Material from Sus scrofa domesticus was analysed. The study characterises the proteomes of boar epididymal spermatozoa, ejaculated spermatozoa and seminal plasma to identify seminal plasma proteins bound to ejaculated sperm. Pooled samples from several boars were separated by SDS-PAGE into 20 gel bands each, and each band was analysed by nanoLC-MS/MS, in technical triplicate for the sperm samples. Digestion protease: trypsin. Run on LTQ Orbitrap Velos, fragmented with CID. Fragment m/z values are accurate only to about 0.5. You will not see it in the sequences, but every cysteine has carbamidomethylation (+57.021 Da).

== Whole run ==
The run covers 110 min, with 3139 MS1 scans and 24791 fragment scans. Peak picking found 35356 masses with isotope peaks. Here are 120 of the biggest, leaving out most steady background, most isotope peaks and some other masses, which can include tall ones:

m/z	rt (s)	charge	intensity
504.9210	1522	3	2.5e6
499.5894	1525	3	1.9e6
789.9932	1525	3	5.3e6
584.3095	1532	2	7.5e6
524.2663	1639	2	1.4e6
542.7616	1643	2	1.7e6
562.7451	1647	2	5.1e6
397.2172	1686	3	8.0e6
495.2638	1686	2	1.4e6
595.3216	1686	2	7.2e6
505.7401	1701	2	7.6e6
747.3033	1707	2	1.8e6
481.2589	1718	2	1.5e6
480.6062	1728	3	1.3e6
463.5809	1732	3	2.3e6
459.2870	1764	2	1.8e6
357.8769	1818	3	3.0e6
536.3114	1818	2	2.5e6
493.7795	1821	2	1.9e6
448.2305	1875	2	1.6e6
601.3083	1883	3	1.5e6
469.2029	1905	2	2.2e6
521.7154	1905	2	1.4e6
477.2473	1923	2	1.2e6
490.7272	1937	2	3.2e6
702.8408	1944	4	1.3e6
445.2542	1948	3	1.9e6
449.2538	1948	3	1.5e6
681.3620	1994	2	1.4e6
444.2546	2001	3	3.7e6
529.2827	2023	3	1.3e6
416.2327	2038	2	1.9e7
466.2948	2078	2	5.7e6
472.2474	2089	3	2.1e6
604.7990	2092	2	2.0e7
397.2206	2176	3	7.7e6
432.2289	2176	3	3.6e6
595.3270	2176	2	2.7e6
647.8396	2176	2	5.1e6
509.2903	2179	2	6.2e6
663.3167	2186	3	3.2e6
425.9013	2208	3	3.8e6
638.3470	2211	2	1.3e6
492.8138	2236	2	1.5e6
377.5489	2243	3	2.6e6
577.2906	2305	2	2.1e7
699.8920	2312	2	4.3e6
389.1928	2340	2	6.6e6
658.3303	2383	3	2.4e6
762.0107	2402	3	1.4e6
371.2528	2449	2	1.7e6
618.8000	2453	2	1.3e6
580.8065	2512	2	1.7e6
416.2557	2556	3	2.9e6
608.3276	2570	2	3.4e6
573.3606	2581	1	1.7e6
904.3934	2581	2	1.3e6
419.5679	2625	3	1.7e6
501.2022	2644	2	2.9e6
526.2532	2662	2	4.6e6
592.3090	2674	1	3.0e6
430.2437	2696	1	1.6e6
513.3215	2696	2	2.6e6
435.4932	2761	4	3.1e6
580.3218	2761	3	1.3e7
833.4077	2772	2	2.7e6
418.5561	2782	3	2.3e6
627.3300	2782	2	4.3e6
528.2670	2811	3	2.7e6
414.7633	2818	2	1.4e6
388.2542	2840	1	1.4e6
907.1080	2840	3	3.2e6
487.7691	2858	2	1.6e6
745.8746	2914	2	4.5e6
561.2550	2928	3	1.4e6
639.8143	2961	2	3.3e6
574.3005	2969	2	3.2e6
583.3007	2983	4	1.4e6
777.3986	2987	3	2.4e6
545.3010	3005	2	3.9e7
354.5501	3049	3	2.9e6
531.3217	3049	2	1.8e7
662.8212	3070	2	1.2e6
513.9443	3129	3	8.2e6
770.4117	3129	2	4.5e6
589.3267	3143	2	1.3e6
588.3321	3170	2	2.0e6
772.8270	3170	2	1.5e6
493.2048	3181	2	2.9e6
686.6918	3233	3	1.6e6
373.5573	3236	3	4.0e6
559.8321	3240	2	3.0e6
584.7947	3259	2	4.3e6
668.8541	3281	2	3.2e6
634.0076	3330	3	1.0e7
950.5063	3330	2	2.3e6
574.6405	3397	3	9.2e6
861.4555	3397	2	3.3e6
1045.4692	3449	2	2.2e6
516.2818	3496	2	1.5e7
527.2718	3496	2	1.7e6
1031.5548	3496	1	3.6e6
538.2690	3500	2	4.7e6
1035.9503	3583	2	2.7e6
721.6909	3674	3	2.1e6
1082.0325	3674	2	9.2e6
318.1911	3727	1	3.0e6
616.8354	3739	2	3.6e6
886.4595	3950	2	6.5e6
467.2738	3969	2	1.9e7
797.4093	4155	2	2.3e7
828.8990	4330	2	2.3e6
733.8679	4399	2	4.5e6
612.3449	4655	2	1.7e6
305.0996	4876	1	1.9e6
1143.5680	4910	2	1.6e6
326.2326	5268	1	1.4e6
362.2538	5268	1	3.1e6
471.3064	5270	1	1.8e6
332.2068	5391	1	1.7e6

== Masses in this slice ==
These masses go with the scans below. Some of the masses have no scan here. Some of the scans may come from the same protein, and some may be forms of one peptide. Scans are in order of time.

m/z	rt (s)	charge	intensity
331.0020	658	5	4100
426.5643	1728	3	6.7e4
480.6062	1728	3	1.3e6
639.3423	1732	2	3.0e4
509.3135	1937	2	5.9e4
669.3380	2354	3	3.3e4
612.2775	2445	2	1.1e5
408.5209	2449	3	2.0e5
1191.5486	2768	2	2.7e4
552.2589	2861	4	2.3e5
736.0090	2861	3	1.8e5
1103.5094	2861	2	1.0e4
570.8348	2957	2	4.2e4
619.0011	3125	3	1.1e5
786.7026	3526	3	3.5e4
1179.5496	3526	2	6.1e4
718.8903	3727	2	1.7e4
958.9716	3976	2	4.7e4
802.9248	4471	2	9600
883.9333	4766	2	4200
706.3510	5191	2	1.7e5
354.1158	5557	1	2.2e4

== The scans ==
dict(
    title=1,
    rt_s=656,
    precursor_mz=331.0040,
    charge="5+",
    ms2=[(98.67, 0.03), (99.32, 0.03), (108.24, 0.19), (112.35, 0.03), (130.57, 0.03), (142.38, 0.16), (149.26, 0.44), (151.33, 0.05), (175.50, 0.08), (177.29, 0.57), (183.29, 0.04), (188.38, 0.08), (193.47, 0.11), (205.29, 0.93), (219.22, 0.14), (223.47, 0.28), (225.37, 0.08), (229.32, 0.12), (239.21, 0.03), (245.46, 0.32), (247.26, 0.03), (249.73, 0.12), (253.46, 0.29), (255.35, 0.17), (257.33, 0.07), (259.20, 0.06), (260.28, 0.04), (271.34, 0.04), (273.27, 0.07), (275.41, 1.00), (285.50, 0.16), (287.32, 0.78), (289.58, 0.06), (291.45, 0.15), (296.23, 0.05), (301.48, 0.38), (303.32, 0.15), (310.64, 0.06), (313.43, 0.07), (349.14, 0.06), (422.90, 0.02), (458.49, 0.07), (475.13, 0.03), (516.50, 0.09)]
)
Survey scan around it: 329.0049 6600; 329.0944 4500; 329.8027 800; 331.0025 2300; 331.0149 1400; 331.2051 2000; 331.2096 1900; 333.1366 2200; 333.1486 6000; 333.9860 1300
Putative IDs: unknown

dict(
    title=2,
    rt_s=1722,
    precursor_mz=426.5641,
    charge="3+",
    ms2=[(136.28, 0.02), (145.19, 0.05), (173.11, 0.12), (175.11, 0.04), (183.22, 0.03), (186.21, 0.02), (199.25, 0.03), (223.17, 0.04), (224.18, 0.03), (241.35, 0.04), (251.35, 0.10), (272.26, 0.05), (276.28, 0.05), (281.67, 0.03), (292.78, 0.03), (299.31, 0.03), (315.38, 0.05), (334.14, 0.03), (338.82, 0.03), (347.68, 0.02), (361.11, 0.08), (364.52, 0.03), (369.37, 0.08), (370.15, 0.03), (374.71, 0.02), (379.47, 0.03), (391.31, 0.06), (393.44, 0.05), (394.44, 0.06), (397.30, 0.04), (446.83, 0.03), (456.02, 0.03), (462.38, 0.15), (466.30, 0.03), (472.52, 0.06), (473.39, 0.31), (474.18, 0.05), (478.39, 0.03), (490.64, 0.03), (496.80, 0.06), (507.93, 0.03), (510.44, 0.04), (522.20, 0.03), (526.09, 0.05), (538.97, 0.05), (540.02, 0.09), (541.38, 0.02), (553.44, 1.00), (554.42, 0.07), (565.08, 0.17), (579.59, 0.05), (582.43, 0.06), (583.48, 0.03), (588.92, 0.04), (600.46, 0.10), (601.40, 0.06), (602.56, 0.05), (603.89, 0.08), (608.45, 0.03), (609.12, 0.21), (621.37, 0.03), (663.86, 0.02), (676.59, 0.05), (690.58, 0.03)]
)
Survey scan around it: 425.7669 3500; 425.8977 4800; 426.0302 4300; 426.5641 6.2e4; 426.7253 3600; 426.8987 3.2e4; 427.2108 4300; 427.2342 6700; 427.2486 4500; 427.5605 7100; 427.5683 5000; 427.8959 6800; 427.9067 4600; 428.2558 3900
Putative IDs: {"ATCLRPLYQR": "very strong, 99%"}
Marked peaks:
y8++ 553.44
y7++ 473.39
b2 173.11
y9++ 603.89
y1 175.11
y3 466.30

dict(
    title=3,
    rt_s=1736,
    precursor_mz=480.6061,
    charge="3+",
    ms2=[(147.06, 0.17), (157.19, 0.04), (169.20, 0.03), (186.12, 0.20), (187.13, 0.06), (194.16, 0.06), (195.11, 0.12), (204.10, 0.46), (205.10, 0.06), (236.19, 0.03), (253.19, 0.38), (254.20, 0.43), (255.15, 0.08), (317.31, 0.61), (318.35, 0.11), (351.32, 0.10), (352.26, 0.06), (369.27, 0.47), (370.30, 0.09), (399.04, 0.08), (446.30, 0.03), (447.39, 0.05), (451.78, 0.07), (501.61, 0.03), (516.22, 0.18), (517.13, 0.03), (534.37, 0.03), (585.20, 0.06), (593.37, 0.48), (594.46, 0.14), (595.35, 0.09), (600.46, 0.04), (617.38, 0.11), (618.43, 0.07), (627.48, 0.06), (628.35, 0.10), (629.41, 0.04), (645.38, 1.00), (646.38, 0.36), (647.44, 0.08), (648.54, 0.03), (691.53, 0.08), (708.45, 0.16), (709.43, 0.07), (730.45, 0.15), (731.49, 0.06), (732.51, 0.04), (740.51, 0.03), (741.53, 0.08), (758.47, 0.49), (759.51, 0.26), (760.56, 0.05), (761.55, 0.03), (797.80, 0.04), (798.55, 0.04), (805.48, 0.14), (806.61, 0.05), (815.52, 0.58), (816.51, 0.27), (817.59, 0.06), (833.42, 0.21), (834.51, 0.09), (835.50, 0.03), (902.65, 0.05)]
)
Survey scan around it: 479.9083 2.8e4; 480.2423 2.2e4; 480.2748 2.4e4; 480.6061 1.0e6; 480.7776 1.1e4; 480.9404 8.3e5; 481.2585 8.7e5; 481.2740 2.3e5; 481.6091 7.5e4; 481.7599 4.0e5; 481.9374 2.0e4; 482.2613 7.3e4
Putative IDs: {"WGYTVKGIPKYK": "very weak, 30%"}
Marked peaks:
b3++ 204.10
y7 833.42
y1 147.06
y7 isotope 834.51
y11++ 627.48

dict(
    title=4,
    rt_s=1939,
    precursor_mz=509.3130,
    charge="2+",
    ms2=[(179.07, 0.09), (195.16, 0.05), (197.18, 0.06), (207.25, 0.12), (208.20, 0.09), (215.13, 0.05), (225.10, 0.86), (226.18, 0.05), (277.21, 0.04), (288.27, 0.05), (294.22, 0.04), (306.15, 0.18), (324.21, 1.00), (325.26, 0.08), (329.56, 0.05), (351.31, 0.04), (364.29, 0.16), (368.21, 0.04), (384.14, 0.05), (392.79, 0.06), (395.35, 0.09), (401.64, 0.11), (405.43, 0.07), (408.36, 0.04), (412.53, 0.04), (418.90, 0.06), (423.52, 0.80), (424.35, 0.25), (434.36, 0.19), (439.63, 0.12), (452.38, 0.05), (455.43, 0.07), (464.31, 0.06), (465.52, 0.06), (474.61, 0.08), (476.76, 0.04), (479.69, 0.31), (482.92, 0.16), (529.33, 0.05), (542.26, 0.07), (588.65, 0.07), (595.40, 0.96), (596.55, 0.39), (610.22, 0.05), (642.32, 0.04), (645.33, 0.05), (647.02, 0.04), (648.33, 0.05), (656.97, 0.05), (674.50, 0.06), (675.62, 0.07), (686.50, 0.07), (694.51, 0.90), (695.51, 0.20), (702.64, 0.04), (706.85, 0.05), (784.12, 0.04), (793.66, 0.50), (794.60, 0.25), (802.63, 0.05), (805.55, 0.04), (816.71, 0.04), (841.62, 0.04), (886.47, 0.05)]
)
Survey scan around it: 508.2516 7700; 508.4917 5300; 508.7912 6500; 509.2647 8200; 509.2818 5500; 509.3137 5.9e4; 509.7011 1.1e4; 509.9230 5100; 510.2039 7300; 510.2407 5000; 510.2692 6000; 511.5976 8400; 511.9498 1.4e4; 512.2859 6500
Putative IDs: {"SHVVPPILR": "very strong, 99%"}
Marked peaks:
b3 324.21
y5 595.40
y6 694.51
b2 225.10
y7 793.66
y5 isotope 596.55
y7 isotope 794.60
y6 isotope 695.51
b3-H2O 306.15
b2-H2O 207.25
a2 197.18
y2 288.27

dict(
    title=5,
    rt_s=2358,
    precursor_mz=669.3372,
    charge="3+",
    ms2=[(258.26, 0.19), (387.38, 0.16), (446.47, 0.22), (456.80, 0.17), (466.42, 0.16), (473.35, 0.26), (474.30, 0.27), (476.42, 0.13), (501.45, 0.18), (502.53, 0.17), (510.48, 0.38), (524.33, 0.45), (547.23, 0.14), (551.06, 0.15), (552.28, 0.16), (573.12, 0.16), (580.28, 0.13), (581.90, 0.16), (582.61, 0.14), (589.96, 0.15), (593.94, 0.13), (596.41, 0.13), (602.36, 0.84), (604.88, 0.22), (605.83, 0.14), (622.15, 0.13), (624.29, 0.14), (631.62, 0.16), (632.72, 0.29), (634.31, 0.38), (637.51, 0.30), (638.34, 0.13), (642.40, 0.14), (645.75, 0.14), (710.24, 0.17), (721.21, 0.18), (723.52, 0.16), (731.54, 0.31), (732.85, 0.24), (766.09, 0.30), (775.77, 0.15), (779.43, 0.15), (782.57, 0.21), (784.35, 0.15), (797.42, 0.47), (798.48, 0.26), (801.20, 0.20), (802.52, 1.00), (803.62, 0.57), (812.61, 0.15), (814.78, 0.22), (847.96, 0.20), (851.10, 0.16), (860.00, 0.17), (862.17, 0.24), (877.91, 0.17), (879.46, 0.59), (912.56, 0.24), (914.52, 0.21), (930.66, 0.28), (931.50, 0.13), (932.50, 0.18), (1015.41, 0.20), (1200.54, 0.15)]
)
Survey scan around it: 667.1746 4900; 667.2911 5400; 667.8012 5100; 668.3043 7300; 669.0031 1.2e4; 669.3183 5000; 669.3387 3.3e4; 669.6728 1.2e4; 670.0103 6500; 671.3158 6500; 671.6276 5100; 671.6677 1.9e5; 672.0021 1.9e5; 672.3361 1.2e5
Putative IDs: {"ALQEKVQDYQAEQDALR isolated at M+1": "strong, 95%"}
Marked peaks:
y7 802.52
y5 602.36
y7 isotope 803.62
b7 797.42
y6 731.54
b13++ 766.09
y8 930.66
y4 474.30
b7 isotope 798.48
b8 912.56
y10++ 604.88
y13++ 782.57
b8++ or y8-H2O++ 456.80
b5-H2O 552.28
b7-H2O 779.43
y9++ 547.23
y8 isotope 931.50

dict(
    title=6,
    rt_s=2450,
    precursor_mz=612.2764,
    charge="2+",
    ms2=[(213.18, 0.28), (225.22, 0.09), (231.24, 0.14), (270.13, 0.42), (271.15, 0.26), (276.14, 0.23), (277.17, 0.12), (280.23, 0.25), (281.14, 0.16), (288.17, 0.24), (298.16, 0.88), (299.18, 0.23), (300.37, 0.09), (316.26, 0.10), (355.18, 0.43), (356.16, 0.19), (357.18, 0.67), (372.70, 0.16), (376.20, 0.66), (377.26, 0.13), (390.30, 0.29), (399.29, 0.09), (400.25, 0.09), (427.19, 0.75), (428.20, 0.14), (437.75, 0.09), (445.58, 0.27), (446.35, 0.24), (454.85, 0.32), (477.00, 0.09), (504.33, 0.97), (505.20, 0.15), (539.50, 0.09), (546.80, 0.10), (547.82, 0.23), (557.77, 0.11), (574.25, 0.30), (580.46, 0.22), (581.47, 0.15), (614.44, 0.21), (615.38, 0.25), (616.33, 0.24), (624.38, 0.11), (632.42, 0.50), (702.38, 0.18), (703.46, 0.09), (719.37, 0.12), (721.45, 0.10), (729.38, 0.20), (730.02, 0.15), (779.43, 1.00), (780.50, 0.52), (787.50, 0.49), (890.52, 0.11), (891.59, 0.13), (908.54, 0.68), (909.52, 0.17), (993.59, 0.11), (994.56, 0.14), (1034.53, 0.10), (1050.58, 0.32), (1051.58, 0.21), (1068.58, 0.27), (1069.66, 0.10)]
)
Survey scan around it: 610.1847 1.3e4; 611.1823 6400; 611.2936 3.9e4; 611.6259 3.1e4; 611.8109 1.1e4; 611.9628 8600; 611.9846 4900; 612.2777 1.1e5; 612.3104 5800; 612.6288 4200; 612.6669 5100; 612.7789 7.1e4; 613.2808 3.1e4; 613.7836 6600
Putative IDs: {"EWEFQKYGH": "very strong, 99%"}
Marked peaks:
y6 779.43
y4 504.33
b2-H2O 298.16
b3-H2O 427.19
y7 908.54
y3 376.20
y6 isotope 780.50
y5 632.42
y7++ 454.85
b8-H2O 1050.58
b4-H2O 574.25
y6++ 390.30
y2 213.18
b8 1068.58
y5-NH3 615.38
a2 288.17
y8++ 547.82
b8-H2O isotope 1051.58
b5-H2O 702.38
y7 isotope 909.52
y4 isotope 505.20
b3-H2O isotope 428.20
b7-NH3 994.56
y3 isotope 377.26
y7-H2O 890.52
b7-H2O 993.59
b8 isotope 1069.66
b2 316.26
b5-H2O isotope 703.46

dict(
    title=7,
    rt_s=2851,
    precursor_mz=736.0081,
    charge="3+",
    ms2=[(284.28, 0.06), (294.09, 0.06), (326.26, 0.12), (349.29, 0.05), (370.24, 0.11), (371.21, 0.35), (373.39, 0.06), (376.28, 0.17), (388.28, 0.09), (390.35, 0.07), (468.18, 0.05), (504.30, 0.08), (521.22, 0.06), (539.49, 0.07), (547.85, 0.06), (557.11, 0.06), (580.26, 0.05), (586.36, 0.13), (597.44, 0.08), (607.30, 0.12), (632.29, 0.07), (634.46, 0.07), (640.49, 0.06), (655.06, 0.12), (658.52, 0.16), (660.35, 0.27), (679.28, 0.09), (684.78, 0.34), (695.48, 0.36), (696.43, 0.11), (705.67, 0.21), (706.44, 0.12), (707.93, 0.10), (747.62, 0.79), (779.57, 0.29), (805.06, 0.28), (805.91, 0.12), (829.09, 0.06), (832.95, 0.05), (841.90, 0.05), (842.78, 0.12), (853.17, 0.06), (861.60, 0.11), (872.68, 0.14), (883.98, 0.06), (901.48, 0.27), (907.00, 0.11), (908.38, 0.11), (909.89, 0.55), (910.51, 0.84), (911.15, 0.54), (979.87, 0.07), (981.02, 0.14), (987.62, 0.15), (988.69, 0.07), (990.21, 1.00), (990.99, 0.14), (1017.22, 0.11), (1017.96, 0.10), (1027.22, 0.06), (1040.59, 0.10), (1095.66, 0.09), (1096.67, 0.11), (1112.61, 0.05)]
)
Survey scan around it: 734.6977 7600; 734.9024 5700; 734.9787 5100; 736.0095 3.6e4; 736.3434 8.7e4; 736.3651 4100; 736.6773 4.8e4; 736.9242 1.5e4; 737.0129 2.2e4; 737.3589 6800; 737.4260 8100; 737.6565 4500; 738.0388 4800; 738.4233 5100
Against scan 6, this peptide measures about 982.46 Da heavier. Shared peaks include scan 6's y3, y4, y5, y6++ and y7.
Putative IDs: {"QVCPLDNREWEFQKYGH": "very strong, 99%"}
Marked peaks:
y15++ 990.21
y11++ 747.62
y14++ 909.89
b3-NH3 371.21
b16+++ 684.78
y6 or b12-NH3++ 779.57
y12++ 805.06
y3 376.28
y14+++ 607.30
y7 908.38
y13++ 861.60
b3-H2O 370.24
b14-H2O++ 907.00
b16-H2O++ 1017.22
b3 388.28
y4 504.30
y6++ 390.35
y5 632.29
b9++ 557.11
b5-H2O 580.26
b9 1112.61
b4-NH3 468.18

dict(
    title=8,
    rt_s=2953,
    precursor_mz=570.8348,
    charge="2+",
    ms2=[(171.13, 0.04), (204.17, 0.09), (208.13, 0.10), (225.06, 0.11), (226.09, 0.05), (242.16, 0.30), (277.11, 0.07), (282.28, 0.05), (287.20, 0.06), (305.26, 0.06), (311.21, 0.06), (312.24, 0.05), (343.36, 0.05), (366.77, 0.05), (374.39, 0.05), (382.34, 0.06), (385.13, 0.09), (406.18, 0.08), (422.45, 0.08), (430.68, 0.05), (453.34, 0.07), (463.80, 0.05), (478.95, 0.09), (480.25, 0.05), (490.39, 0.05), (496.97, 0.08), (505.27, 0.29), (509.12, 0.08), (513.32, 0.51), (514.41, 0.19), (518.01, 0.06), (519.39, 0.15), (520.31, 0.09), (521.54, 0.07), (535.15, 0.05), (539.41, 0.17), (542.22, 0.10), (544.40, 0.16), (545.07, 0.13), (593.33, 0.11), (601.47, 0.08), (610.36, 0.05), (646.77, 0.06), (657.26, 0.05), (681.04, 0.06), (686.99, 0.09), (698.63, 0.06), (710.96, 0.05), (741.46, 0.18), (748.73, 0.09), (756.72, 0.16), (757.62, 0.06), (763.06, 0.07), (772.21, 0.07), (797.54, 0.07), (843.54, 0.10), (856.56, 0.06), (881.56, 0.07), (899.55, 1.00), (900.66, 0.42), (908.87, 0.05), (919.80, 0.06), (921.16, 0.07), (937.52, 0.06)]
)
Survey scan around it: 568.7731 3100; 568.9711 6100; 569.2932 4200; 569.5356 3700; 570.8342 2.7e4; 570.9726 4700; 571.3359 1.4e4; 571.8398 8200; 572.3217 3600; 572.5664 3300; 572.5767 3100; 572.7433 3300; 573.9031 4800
Putative IDs: {"LQGTDIPLVGK": "very strong, 99%"}
Marked peaks:
y9 899.55
y5 513.32
y9 isotope 900.66
b2 242.16
y10-H2O++ 505.27
y7 741.46
b2-NH3 225.06
y2 204.17
y9-H2O 881.56
b4-H2O 382.34
b9 937.52
b3-NH3 282.28
b6-H2O 610.36

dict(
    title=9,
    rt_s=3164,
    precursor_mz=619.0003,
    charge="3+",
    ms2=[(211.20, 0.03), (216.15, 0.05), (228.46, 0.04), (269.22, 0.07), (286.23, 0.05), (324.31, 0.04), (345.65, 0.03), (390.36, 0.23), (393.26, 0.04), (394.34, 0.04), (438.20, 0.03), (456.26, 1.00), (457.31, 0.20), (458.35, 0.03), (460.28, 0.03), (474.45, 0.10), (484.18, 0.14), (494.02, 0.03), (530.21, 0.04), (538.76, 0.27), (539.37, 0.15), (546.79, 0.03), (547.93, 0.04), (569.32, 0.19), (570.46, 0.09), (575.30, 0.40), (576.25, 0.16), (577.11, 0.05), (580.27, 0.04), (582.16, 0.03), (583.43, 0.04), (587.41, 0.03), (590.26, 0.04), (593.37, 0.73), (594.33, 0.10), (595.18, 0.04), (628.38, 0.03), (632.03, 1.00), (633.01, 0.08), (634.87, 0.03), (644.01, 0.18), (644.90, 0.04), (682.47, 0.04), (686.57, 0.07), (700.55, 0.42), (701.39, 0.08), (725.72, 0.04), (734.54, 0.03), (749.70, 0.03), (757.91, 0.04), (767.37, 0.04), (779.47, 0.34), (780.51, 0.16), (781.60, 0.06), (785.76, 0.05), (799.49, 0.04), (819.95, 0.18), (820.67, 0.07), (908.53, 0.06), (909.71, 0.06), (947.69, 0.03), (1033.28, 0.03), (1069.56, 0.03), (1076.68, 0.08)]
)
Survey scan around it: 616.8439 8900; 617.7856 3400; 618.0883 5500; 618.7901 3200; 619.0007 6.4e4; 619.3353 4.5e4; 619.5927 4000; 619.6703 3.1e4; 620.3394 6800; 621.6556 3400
Putative IDs: {"ERPPLPPCEPLLPSPR": "very strong, 99%"}
Marked peaks:
y11++ 632.03
y4 456.26
b5 593.37
b12++ 700.55
b5-H2O 575.30
y7 779.47
b9++ 538.76
y7++ 390.36
y4 isotope 457.31
y5 569.32
b11++ 644.01
b5-H2O isotope 576.25
y7 isotope 780.51
b5 isotope 594.33
b8++ 474.45
y5 isotope 570.46
b2-NH3 269.22
y8 908.53
b2 286.23
y6 682.47
y10++ 583.43
b10++ 587.41
y4-H2O 438.20

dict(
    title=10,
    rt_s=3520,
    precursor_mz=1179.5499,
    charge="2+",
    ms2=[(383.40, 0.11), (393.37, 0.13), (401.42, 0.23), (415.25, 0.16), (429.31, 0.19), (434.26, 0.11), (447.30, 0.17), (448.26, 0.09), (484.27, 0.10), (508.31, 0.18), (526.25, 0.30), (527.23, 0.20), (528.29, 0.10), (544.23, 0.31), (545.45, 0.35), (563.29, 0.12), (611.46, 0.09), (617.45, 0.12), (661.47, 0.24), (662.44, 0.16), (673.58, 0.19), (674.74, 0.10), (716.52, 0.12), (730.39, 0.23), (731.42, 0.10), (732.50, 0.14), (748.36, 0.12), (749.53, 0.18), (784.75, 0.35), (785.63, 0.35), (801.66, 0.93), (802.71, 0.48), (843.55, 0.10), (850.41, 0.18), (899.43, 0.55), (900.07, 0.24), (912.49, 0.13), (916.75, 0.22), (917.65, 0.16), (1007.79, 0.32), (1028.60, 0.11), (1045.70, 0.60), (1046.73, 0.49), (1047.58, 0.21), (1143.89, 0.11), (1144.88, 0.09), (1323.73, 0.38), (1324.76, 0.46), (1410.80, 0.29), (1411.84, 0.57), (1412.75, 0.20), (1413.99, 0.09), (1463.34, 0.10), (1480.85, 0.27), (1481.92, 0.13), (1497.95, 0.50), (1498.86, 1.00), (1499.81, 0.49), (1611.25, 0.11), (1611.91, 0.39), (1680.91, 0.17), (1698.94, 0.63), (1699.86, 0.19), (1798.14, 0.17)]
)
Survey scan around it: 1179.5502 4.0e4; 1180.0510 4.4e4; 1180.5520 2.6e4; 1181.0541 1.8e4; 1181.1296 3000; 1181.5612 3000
Putative IDs: {"(ac)-STDTDVSLSSYDEDQGSKLIR": "very strong, 99%"}
Marked peaks:
y7 801.66
y9 1045.70
y16++ 899.43
y13 1497.95
y9 isotope 1046.73
y7 isotope 802.71
y11 1323.73
b5-H2O 544.23
y12 1410.80
y13-NH3 1480.85
b6 661.47
b7-H2O 730.39
y3 401.42
y8 916.75
b4-H2O 429.31
y6 673.58
y13++ 749.53
y15-NH3 1680.91
b4 447.30
y8 isotope 917.65
y13-NH3 isotope 1481.92
b7 748.36
y9-NH3 1028.60
y3-H2O 383.40
b7-H2O isotope 731.42
y6 isotope 674.74
b8-H2O 843.55

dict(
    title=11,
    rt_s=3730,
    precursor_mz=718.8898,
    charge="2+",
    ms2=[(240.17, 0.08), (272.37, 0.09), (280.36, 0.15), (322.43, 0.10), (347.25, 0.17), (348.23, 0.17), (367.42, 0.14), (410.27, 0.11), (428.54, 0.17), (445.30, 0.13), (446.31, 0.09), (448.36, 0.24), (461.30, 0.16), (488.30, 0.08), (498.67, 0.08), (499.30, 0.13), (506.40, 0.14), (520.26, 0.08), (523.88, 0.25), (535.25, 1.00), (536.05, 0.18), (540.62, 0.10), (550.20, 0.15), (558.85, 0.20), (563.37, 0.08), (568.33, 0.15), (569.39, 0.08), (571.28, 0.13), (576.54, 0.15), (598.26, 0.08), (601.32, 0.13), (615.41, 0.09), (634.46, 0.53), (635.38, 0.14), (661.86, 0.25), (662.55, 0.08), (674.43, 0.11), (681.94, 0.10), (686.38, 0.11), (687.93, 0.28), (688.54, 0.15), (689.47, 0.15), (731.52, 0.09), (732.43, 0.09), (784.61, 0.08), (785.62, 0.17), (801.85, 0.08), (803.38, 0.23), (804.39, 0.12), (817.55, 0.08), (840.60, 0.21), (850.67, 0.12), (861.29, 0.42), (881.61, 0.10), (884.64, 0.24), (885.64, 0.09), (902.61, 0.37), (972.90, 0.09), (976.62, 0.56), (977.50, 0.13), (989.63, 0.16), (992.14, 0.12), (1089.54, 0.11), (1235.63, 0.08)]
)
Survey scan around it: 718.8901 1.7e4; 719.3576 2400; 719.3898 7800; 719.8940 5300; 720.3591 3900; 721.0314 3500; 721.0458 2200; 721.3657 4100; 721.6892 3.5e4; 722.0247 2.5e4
Putative IDs: {"SFILDGVAVSTTAR": "very strong, 99%"}
Marked peaks:
y5 535.25
y10 976.62
y6 634.46
y9 861.29
b9 902.61
b9-H2O 884.64
y4 448.36
b8 803.38
y3 347.25
b4 461.30
b10 989.63
b5 576.54
y6 isotope 635.38
y10 isotope 977.50
y11 1089.54
b6-H2O 615.41
b9-H2O isotope 885.64

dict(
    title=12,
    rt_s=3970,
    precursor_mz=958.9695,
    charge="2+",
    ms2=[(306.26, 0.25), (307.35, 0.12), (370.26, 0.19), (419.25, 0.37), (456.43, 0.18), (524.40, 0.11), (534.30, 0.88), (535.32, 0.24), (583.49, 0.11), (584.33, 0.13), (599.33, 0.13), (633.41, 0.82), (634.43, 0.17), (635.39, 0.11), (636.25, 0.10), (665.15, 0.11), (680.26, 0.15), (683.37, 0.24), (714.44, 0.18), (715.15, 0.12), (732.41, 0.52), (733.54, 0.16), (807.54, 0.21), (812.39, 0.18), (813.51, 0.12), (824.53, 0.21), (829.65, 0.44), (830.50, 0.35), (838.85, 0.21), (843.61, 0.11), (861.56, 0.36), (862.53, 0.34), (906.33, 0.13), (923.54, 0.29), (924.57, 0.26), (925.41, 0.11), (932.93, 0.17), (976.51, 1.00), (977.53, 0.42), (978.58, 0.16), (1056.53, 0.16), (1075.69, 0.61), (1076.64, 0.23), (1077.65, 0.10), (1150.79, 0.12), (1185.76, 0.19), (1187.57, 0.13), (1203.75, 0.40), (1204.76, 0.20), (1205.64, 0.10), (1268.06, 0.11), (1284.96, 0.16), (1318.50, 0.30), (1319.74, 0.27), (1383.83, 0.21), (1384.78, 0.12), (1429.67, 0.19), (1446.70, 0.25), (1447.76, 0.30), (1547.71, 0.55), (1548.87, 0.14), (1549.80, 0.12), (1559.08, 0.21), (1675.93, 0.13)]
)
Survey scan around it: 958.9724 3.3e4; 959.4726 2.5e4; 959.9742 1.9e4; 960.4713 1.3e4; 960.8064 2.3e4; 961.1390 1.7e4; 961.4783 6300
Putative IDs: not identified

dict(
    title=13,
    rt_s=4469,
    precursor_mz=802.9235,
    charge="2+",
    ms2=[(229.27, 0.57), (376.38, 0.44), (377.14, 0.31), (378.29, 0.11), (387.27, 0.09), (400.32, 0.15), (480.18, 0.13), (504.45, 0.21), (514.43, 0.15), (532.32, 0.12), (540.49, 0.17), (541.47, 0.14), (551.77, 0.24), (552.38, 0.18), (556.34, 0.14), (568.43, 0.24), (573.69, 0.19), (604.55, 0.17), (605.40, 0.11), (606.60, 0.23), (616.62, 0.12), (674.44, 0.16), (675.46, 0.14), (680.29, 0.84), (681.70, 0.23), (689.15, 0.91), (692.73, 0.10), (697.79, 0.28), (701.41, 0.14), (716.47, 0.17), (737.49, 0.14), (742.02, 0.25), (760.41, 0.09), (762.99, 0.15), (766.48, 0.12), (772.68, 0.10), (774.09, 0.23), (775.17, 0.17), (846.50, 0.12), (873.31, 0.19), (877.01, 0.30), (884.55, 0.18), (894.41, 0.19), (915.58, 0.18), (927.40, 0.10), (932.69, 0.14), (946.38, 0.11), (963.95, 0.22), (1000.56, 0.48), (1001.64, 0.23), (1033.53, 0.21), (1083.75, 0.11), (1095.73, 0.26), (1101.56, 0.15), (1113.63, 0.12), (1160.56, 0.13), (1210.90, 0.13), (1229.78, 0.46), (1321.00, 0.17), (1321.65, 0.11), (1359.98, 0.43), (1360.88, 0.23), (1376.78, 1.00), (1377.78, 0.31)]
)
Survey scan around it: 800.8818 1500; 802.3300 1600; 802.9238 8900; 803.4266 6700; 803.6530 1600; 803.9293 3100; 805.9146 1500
Putative IDs: {"QRPSVFGEVTQFPL": "very strong, 99%"}
Marked peaks:
b12 1376.78
b12++ 689.15
y2 229.27
b9 1000.56
b11 1229.78
y3 376.38
b12 isotope 1377.78
b5 568.43
b9 isotope 1001.64
y4 504.45
b8-NH3 884.55
a5 540.49
b10 1101.56
b13++ 737.49
b10-H2O 1083.75
y5 605.40

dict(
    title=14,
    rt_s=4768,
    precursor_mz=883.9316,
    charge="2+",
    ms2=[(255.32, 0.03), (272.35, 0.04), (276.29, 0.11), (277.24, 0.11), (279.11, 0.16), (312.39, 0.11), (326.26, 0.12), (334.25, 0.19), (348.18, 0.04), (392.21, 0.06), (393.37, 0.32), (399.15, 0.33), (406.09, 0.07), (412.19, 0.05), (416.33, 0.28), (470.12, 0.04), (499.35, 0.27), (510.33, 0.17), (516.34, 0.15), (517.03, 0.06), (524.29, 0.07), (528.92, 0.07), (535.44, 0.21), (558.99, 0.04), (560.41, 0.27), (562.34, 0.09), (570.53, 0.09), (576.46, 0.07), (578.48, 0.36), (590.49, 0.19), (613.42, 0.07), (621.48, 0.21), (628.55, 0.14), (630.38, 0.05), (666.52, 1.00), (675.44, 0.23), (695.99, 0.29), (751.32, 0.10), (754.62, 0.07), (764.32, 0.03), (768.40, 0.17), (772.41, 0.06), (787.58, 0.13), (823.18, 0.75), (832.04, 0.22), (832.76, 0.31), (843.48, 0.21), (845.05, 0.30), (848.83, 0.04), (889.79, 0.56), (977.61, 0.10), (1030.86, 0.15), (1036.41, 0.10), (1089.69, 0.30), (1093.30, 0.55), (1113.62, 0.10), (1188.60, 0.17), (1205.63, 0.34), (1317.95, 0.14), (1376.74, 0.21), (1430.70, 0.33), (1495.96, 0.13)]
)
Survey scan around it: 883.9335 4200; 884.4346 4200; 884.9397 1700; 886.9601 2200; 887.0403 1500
Putative IDs: {"DYLGLIDVPDSYSGPR": "very strong, 99%"}
Marked peaks:
y6 666.52
y11 1205.63
y4 416.33
b6 675.44
b11 or y11-NH3 1188.60
b2 279.11
y9 977.61
b5 562.34
b7-H2O 772.41
b3 392.21
y2 272.35
y7-NH3 764.32
y2-NH3 255.32

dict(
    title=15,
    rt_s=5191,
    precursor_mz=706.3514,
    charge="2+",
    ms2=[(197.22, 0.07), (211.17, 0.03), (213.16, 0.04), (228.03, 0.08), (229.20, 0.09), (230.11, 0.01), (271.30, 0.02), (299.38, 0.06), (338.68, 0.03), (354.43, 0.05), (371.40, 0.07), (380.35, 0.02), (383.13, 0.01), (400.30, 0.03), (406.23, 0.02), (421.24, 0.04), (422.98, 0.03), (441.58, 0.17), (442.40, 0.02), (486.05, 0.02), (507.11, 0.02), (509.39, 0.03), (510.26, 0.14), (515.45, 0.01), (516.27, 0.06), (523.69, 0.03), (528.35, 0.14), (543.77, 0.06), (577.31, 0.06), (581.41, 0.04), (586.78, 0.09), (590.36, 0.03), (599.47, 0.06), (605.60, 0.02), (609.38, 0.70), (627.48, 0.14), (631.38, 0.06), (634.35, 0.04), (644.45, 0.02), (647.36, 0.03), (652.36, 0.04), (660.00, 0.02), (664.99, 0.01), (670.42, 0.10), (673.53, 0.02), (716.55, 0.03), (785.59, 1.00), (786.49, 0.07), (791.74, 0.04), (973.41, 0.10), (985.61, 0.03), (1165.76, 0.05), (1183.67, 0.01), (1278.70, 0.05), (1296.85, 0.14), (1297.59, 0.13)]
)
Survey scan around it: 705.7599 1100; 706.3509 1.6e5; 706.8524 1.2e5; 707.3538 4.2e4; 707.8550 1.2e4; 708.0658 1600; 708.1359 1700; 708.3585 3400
Putative IDs: {"(pyro)-QVTESVPDSGTVLP": "very strong, 99%"}
Marked peaks:
y8 785.59
b6-H2O 609.38
b4 441.58
b13 1296.85
b6 627.48
b5-H2O 510.26
b5 528.35
y7-H2O 670.42
y2 229.20
y8 isotope 786.49
a6 599.47
b12-H2O 1165.76
b13-H2O 1278.70
b2 211.17
b4 isotope 442.40

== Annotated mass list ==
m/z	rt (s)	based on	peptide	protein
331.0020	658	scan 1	unlabelled	-
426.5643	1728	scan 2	ATCLRPLYQR	PPEF1
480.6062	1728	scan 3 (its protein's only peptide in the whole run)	WGYTVKGIPKYK (only a guess)	OAT, if the peptide is right (rests on one peptide)
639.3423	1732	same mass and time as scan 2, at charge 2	ATCLRPLYQR	PPEF1
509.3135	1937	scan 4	SHVVPPILR	SPMAP1
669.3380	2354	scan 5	ALQEKVQDYQAEQDALR isolated at M+1	CFAP45
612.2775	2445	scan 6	EWEFQKYGH	RBX1
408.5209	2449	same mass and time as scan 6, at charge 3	EWEFQKYGH	RBX1
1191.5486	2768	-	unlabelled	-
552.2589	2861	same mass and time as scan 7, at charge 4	QVCPLDNREWEFQKYGH	RBX1
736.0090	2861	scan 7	QVCPLDNREWEFQKYGH	RBX1
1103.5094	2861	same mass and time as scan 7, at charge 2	QVCPLDNREWEFQKYGH	RBX1
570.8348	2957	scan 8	LQGTDIPLVGK	ZC2HC1B
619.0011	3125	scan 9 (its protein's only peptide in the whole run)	ERPPLPPCEPLLPSPR	Cylicin N-terminal domain-containing protein (A0A8D2C4V7) (rests on one peptide)
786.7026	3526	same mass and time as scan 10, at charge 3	(ac)-STDTDVSLSSYDEDQGSKLIR	HIGD1A
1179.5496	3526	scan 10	(ac)-STDTDVSLSSYDEDQGSKLIR	HIGD1A
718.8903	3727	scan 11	SFILDGVAVSTTAR	SPMAP1
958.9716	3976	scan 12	unlabelled	-
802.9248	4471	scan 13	QRPSVFGEVTQFPL	SPMAP1
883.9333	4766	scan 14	DYLGLIDVPDSYSGPR	PPEF1
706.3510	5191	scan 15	(pyro)-QVTESVPDSGTVLP	CUTA
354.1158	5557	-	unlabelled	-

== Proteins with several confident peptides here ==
- Scans 2 and 14: 2 peptides of Serine/threonine-protein phosphatase with EF-hands (PPEF1, A0A8D1HS82). These scans cover residues 98-113 and 456-465 of its 652 residues.
- Scans 4, 11 and 13: 3 peptides of Ribosomal protein L23 (SPMAP1, A0A8D1TVF5). These scans cover residues 14-27, 57-65 and 140-153 of its 154 residues.
- Scans 6 and 7: 2 peptides of E3 ubiquitin-protein ligase RBX1 (RBX1, A0A8D0I3I4). These scans cover residues 92-108 of its 108 residues.